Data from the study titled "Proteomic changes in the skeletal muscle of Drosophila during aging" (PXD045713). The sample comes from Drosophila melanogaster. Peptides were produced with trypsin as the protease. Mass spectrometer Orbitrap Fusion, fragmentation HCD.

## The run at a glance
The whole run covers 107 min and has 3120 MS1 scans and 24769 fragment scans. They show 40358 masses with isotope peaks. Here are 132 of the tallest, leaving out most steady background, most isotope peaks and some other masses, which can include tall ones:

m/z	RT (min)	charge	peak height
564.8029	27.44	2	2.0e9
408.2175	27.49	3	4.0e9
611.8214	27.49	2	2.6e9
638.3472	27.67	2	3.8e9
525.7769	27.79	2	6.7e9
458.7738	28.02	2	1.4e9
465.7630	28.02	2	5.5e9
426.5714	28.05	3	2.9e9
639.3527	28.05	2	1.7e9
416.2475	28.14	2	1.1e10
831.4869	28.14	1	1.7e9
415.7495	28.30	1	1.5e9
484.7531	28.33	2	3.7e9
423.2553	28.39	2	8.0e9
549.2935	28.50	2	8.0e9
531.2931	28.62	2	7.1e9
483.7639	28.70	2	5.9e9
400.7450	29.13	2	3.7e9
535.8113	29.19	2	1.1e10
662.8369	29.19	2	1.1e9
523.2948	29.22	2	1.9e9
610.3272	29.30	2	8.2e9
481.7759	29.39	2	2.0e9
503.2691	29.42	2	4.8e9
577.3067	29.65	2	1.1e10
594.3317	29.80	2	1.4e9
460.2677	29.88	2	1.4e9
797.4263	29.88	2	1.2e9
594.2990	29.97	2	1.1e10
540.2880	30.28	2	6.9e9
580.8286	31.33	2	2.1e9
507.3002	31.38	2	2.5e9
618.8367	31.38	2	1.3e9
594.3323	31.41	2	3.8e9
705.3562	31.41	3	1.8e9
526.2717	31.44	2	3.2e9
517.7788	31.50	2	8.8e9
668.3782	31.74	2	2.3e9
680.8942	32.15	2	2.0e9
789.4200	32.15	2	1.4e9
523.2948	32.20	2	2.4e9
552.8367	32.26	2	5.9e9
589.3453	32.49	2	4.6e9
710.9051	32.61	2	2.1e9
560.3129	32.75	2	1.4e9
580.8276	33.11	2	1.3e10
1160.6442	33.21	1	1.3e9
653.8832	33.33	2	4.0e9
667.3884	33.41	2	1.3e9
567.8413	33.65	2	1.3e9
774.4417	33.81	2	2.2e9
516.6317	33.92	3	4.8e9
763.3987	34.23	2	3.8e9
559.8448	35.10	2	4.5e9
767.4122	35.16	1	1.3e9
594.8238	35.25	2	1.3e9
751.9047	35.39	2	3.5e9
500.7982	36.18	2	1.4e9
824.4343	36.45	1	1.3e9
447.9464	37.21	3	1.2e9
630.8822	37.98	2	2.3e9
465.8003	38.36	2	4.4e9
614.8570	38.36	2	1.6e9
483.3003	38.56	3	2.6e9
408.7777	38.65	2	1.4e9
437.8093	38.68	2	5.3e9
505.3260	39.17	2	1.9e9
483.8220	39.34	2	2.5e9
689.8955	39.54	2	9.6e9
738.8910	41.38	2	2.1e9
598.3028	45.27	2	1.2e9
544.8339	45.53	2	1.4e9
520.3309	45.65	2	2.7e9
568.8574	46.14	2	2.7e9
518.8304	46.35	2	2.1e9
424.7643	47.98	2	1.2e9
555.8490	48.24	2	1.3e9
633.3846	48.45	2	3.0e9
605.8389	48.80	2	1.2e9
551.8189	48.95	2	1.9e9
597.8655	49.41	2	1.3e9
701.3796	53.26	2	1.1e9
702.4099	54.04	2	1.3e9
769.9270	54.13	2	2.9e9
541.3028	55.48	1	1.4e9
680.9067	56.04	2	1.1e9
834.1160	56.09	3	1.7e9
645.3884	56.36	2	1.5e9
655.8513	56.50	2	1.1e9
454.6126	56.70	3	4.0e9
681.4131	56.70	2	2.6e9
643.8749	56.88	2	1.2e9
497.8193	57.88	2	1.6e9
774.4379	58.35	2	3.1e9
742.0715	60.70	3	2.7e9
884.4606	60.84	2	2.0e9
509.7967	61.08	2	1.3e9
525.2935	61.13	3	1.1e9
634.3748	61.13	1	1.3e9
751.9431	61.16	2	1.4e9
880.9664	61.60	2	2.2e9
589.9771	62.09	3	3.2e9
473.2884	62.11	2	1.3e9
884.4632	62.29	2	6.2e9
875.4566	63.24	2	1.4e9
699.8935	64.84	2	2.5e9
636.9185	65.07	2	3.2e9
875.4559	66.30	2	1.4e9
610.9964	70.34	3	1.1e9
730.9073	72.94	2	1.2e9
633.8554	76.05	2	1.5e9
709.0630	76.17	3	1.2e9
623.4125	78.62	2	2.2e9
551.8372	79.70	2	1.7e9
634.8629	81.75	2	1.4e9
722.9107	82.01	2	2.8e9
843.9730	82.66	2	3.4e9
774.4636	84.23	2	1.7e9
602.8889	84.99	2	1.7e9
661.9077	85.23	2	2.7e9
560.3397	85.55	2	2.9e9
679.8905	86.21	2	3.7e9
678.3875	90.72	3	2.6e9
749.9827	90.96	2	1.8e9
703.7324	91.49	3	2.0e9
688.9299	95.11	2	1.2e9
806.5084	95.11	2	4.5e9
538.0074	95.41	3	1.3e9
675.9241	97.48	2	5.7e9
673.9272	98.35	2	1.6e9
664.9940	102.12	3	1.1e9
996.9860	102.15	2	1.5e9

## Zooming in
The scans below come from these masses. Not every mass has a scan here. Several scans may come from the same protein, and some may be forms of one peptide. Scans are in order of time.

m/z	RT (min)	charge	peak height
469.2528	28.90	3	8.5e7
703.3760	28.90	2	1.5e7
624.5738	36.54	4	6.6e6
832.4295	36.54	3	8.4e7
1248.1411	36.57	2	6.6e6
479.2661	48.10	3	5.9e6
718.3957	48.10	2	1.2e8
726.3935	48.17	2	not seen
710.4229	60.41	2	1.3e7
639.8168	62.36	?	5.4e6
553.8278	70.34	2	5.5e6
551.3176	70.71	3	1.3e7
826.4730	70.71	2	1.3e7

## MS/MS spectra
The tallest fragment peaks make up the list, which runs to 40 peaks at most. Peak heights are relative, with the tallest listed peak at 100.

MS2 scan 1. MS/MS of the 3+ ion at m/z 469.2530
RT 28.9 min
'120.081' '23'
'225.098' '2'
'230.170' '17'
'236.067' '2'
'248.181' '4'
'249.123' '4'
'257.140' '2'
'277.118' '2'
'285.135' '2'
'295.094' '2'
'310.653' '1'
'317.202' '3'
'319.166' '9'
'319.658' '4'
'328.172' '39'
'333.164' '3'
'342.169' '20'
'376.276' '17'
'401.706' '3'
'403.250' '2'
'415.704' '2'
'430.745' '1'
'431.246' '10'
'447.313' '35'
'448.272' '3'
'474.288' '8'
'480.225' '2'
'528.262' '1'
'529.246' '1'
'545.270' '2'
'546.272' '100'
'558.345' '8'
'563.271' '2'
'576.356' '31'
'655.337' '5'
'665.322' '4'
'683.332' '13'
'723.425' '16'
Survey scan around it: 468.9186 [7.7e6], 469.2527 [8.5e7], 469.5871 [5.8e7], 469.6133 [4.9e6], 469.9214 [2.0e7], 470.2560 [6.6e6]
Fragment assignments: 546.272 = b3; 447.313 = y2; 576.356 = y3; 120.081 = F immonium; 342.169 = b4^2+; 230.170 = cleaved tag; 376.276 = y1; 723.425 = y4; 683.332 = b4; 431.246 = b2; 558.345 = y3-H2O; 655.337 = a4; 249.123 = FE-CO internal; 665.322 = b4-H2O; 317.202 = b1; 333.164 = b4-H2O^2+; 480.225 = b6^2+; 415.704 = b5^2+; 277.118 = FE internal; 403.250 = a2; 257.140 = HF-CO internal; 285.135 = HF internal; 529.246 = b3-NH3; 528.262 = b3-H2O; 430.745 = y5^2+
Call: (+229.16)-SNDHFEAK(+229.16)
Certainty: 99%

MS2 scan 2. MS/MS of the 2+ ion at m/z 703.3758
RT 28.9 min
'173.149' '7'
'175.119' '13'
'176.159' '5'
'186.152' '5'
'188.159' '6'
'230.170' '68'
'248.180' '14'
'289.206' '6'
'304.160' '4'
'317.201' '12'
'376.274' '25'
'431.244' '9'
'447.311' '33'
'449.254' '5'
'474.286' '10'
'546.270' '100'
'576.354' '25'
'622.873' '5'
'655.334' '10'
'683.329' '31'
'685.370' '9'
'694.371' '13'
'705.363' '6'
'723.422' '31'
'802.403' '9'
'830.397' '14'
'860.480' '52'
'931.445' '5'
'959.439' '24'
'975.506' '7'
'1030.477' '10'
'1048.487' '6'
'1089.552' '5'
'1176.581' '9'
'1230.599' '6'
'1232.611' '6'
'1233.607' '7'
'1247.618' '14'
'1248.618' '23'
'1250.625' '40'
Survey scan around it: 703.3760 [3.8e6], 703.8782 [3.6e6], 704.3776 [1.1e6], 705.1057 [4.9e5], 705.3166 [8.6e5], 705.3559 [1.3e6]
The same neutral mass as scan 1, at another charge and at about the same time. The peaks in common include that scan's b1, b2, b3, b4, y1, y2, y3 and y4.
Fragment assignments: 546.270 = b3; 230.170 = cleaved tag; 860.480 = y5; 447.311 = y2; 683.329 = b4; 723.422 = y4; 576.354 = y3; 376.274 = y1; 959.439 = b6; 830.397 = b5; 694.371 = precursor-H2O^2+; 317.201 = b1; 1030.477 = b7; 655.334 = a4; 431.244 = b2; 802.403 = a5; 975.506 = y6; 289.206 = a1; 931.445 = a6; 1089.552 = y7
Call: (+229.16)-SNDHFEAK(+229.16)
Certainty: 99%

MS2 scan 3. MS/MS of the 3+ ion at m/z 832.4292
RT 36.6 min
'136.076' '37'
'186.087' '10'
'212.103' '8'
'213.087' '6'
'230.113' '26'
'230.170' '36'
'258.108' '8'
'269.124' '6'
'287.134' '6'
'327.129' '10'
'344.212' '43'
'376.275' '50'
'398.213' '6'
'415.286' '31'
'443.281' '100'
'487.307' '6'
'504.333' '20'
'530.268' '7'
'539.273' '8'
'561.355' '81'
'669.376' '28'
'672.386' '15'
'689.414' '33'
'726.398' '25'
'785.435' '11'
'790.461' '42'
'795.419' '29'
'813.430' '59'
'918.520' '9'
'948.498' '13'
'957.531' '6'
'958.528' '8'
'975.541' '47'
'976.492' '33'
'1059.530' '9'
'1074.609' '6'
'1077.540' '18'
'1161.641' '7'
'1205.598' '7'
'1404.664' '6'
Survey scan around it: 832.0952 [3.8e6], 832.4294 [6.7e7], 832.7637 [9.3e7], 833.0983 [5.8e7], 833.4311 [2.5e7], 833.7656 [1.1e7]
Fragment assignments: 443.281 = b2; 561.355 = y3; 813.430 = b6; 376.275 = y1; 975.541 = y7; 344.212 = b1; 790.461 = y5; 136.076 = Y immonium; 230.170 = cleaved tag; 689.414 = y4; 976.492 = b7; 415.286 = a2; 795.419 = b6-H2O; 669.376 = b4; 230.113 = TQ internal; 726.398 = b5; 504.333 = y2; 1077.540 = b8; 672.386 = y4-NH3; 948.498 = a7; 785.435 = a6; 186.087 = GQ internal; 918.520 = y6; 1059.530 = b8-H2O; 258.108 = QE internal; 212.103 = TQ-H2O internal; 1205.598 = b9; 1161.641 = y9; 1074.609 = y8; 287.134 = GQT internal; 487.307 = y2-NH3; 269.124 = GQT-H2O internal; 957.531 = y7-H2O
Call: (+229.16)-NVPEGSYTQESVGQTQGQK(+229.16)
Certainty: 99%

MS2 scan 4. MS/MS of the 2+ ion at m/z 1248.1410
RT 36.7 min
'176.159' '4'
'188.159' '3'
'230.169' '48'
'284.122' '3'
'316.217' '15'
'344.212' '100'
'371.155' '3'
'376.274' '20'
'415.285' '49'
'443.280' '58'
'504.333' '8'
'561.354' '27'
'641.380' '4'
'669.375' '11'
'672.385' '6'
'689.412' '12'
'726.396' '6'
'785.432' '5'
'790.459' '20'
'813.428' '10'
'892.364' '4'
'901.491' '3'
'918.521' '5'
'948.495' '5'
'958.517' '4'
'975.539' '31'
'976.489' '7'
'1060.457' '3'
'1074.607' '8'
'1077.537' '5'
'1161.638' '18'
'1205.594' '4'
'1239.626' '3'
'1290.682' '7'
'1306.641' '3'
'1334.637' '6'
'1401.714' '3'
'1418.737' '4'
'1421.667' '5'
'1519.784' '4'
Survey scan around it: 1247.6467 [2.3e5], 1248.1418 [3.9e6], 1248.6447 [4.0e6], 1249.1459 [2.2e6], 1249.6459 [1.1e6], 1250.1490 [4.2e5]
Same neutral mass as scan 3, in a different charge state and at about the same time. Recurring here: scan 3's y2, y3, y4, y5, y6, y7, y8 and y9.
Fragment assignments: 344.212 = b1; 443.280 = b2; 415.285 = a2; 230.169 = cleaved tag; 975.539 = y7; 561.354 = y3; 790.459 = y5; 376.274 = y1; 1161.638 = y9; 316.217 = a1; 689.412 = y4; 669.375 = b4; 813.428 = b6; 1074.607 = y8; 504.333 = y2; 976.489 = b7; 1290.682 = y10; 1334.637 = b10; 726.396 = b5; 672.385 = y4-NH3; 785.432 = a6; 1421.667 = b11; 918.521 = y6; 1077.537 = b8; 948.495 = a7; 958.517 = y7-NH3; 1205.594 = b9; 641.380 = a4; 1519.784 = y12; 1418.737 = y11; 1239.626 = precursor-NH3^2+; 1306.641 = a10; 901.491 = y6-NH3; 284.122 = PEG internal; 1401.714 = y11-NH3; 371.155 = PEGS internal
Call: (+229.16)-NVPEGSYTQESVGQTQGQK(+229.16)
Certainty: 99%

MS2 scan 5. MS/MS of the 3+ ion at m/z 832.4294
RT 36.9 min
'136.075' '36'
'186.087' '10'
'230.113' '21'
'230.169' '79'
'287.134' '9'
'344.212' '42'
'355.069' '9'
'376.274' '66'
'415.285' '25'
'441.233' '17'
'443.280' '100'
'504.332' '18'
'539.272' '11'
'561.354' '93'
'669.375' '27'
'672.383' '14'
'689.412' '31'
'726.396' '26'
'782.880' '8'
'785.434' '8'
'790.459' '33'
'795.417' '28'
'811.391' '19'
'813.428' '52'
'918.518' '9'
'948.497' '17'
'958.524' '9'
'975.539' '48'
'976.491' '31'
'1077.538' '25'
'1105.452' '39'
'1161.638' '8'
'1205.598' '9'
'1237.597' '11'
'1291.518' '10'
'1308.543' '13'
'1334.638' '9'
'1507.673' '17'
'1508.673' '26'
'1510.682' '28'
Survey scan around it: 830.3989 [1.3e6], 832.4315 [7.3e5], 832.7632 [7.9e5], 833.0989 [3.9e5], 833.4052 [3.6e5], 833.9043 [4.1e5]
The same precursor as scan 3 and at about the same time. The peaks in common include that scan's y1, y2, y3, y4, y5, y6, y7 and y9.
Fragment assignments: 443.280 = b2; 561.354 = y3; 230.169 = cleaved tag; 376.274 = y1; 813.428 = b6; 975.539 = y7; 344.212 = b1; 136.075 = Y immonium; 790.459 = y5; 976.491 = b7; 689.412 = y4; 795.417 = b6-H2O; 669.375 = b4; 726.396 = b5; 415.285 = a2; 1077.538 = b8; 230.113 = TQ internal; 504.332 = y2; 948.497 = a7; 672.383 = y4-NH3; 186.087 = GQ internal; 287.134 = GQT internal; 918.518 = y6; 1205.598 = b9; 1334.638 = b10; 785.434 = a6; 1161.638 = y9
Call: (+229.16)-NVPEGSYTQESVGQTQGQK(+229.16)
Certainty: 99%

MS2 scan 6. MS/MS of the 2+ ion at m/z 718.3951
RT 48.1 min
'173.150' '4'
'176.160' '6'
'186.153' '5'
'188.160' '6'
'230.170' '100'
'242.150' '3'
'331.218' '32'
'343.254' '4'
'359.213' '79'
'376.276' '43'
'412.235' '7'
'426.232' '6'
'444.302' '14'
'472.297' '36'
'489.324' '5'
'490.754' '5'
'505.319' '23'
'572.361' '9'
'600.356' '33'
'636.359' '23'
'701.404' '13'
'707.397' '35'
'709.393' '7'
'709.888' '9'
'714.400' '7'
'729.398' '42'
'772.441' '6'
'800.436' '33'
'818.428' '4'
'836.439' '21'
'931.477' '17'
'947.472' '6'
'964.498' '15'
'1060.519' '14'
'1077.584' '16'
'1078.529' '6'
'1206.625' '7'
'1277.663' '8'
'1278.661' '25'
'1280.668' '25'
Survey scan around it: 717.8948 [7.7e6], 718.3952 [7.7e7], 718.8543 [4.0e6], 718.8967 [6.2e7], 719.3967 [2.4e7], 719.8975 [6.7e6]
Fragment assignments: 230.170 = cleaved tag; 359.213 = b1; 376.276 = y1; 729.398 = b4; 472.297 = b2; 707.397 = y4; 800.436 = b5; 600.356 = b3; 331.218 = a1; 636.359 = y3; 505.319 = y2; 836.439 = y5; 931.477 = b6; 1077.584 = y7; 964.498 = y6; 444.302 = a2; 1060.519 = b7; 701.404 = a4; 572.361 = a3; 709.888 = precursor-NH3^2+; 709.393 = precursor-H2O^2+; 947.472 = y6-NH3; 772.441 = a5; 818.428 = y5-H2O; 242.150 = LQ internal
Call: (+229.16)-ELQEAMEK(+229.16)
Certainty: 99%

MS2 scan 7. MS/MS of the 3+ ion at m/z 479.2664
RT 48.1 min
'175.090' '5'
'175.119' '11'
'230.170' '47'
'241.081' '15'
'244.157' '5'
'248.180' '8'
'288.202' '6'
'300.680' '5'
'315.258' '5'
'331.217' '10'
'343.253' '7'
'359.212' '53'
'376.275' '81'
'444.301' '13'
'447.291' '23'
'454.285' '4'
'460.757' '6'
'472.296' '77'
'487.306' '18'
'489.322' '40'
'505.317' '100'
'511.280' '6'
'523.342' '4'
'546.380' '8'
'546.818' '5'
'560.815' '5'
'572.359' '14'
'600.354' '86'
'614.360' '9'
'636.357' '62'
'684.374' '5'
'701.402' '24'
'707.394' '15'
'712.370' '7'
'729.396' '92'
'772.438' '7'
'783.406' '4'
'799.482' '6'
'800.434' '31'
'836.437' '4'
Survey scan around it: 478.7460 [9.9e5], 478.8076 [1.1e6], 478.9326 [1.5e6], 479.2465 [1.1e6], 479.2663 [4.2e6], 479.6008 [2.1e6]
The same neutral mass as scan 6, in a different charge state and at about the same time. The peaks in common include that scan's b3, b4, b5, y1, y2, y3, y4 and y5.
Fragment assignments: 505.317 = y2; 729.396 = b4; 600.354 = b3; 376.275 = y1; 472.296 = b2; 636.357 = y3; 359.212 = b1; 230.170 = cleaved tag; 800.434 = b5; 701.402 = a4; 487.306 = y2-H2O; 707.394 = y4; 572.359 = a3; 444.301 = a2; 331.217 = a1; 712.370 = b4-NH3; 772.438 = a5; 244.157 = y2-H2O^2+; 454.285 = b2-H2O; 836.437 = y5; 783.406 = b5-NH3
Call: (+229.16)-ELQEAMEK(+229.16)
Certainty: 99%

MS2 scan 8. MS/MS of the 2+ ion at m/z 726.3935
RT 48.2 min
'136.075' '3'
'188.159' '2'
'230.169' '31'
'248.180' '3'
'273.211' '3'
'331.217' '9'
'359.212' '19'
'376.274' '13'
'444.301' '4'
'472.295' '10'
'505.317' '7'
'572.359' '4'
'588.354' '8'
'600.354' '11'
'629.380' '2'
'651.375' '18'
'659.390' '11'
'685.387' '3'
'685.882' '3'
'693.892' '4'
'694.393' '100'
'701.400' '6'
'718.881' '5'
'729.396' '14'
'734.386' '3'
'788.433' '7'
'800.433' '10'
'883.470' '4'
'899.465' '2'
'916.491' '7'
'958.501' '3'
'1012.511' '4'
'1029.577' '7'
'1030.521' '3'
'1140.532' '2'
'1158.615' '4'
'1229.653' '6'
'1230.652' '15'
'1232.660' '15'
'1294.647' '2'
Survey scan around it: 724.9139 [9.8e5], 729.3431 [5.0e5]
Against scan 7, this peptide measures about 16.00 Da heavier. The peaks in common include that scan's b1, b2, b3, b4, b5, y1 and y2.
Fragment assignments: 694.393 = precursor-CH4SO^2+; 230.169 = cleaved tag; 359.212 = b1; 729.396 = b4; 376.274 = y1; 600.354 = b3; 659.390 = y4-CH4SO; 472.295 = b2; 800.433 = b5; 331.217 = a1; 588.354 = y3-CH4SO; 1029.577 = y7-CH4SO; 788.433 = y5-CH4SO; 505.317 = y2; 916.491 = y6-CH4SO; 701.400 = a4; 883.470 = b6-CH4SO; 1012.511 = b7-CH4SO; 444.301 = a2; 572.359 = a3
Call: (+229.16)-ELQEAM(+15.99)EK(+229.16)
Certainty: 99%

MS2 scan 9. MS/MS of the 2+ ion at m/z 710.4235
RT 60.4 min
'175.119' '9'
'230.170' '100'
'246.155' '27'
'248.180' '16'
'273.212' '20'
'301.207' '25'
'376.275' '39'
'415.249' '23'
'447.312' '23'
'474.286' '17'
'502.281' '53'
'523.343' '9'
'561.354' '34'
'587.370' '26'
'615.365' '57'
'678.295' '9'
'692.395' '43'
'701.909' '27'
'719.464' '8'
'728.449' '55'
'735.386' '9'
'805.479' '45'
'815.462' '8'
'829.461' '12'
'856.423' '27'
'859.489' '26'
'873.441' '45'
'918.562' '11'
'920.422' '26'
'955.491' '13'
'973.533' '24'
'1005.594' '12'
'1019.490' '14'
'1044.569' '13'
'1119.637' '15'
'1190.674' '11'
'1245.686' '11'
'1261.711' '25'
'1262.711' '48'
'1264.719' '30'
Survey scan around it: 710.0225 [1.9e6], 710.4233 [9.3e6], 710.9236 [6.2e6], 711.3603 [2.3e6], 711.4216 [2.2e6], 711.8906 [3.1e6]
Fragment assignments: 230.170 = cleaved tag; 615.365 = b4; 728.449 = b5; 502.281 = b3; 805.479 = y5; 692.395 = y4; 376.275 = y1; 561.354 = y3; 701.909 = precursor-NH3^2+; 587.370 = a4; 859.489 = b6; 301.207 = b1; 973.533 = b7; 447.312 = y2; 415.249 = b2; 273.212 = a1; 474.286 = a3; 1119.637 = y8; 1044.569 = b8; 1005.594 = y7; 918.562 = y6
Call: (+229.16)-ANSILMNAK(+229.16)
Certainty: 99%
Another precursor seems to contribute: (+229.16)-DM(+15.99)EGLEVHVPSTINDAR, charge 3, m/z 710.02; its peaks: 175.119 = y1; 246.155 = y2; 678.295 = b4; 873.441 = y8; 920.422 = b6; 1019.490 = b7

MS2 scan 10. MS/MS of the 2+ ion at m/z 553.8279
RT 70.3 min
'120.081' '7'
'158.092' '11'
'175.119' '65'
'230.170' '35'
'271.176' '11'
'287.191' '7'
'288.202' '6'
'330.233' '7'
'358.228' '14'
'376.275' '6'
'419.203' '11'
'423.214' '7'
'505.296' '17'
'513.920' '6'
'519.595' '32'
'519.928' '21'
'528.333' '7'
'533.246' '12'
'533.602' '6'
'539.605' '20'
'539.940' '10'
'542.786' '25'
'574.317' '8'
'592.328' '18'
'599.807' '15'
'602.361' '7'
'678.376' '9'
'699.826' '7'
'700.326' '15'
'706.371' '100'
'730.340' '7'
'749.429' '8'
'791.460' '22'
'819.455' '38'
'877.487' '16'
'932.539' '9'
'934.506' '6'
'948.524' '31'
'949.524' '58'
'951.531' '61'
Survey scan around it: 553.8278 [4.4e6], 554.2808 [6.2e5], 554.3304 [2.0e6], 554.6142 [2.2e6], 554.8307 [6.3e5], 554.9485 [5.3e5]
Fragment assignments: 706.371 = b5; 175.119 = y1; 819.455 = b6; 230.170 = cleaved tag; 791.460 = a6; 592.328 = b4; 505.296 = b3; 358.228 = b2; 271.176 = y2-NH3; 158.092 = y1-NH3; 678.376 = a5; 932.539 = b7; 574.317 = b4-H2O; 749.429 = y6; 287.191 = b1; 330.233 = a2; 120.081 = F immonium; 602.361 = y5; 288.202 = y2
Call: (+229.16)-GAFSNILR
Certainty: 99%

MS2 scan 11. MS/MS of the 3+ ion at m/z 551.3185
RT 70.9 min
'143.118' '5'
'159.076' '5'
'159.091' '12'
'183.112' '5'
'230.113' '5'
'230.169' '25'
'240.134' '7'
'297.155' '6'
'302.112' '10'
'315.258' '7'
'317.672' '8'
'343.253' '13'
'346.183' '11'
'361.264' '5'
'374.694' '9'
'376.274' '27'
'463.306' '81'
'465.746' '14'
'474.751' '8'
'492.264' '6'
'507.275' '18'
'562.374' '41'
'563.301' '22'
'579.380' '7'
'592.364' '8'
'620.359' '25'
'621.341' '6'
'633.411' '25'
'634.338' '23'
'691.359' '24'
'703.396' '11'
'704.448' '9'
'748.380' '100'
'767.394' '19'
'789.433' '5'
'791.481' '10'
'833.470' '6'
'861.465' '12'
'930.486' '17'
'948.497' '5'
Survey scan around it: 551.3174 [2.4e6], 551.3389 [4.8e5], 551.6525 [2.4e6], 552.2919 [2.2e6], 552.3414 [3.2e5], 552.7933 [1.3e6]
Fragment assignments: 748.380 = b6; 463.306 = y2; 562.374 = y3; 376.274 = y1; 633.411 = y4; 230.169 = cleaved tag; 691.359 = b5; 634.338 = b4; 563.301 = b3; 930.486 = b8-H2O; 861.465 = b7; 791.481 = y6; 704.448 = y5; 833.470 = a7; 492.264 = b2; 230.113 = SAA internal; 948.497 = b8; 159.076 = SA internal
Call: (+229.16)-DFAAGGISAAVSK(+229.16)
Certainty: 99%

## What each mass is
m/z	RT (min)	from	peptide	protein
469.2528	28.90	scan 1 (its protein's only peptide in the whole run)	(+229.16)-SNDHFEAK(+229.16)	Fkbp59 (rests on one peptide)
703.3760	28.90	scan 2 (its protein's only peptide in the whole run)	(+229.16)-SNDHFEAK(+229.16)	Fkbp59 (rests on one peptide)
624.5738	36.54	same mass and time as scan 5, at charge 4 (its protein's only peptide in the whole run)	(+229.16)-NVPEGSYTQESVGQTQGQK(+229.16)	CG1090 (rests on one peptide)
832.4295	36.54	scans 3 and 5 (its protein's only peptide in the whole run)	(+229.16)-NVPEGSYTQESVGQTQGQK(+229.16)	CG1090 (rests on one peptide)
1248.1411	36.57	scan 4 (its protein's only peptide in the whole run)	(+229.16)-NVPEGSYTQESVGQTQGQK(+229.16)	CG1090 (rests on one peptide)
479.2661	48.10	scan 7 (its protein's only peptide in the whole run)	(+229.16)-ELQEAMEK(+229.16)	Uncharacterized protein, isoform H (M9NFP8) (rests on one peptide)
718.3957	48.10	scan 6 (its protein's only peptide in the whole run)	(+229.16)-ELQEAMEK(+229.16)	Uncharacterized protein, isoform H (M9NFP8) (rests on one peptide)
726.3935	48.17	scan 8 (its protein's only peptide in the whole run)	(+229.16)-ELQEAM(+15.99)EK(+229.16)	Uncharacterized protein, isoform H (M9NFP8) (rests on one peptide)
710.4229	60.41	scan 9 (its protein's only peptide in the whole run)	(+229.16)-ANSILMNAK(+229.16)	Adgf-D (rests on one peptide)
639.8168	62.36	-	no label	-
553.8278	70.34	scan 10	(+229.16)-GAFSNILR	sesB
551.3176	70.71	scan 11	(+229.16)-DFAAGGISAAVSK(+229.16)	sesB
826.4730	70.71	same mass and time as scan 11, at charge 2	(+229.16)-DFAAGGISAAVSK(+229.16)	sesB

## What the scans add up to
- Scans 10 and 11: 2 peptides of ADP,ATP carrier protein (sesB, Q26365). These scans cover residues 26-38 and 287-294 of its 312 residues.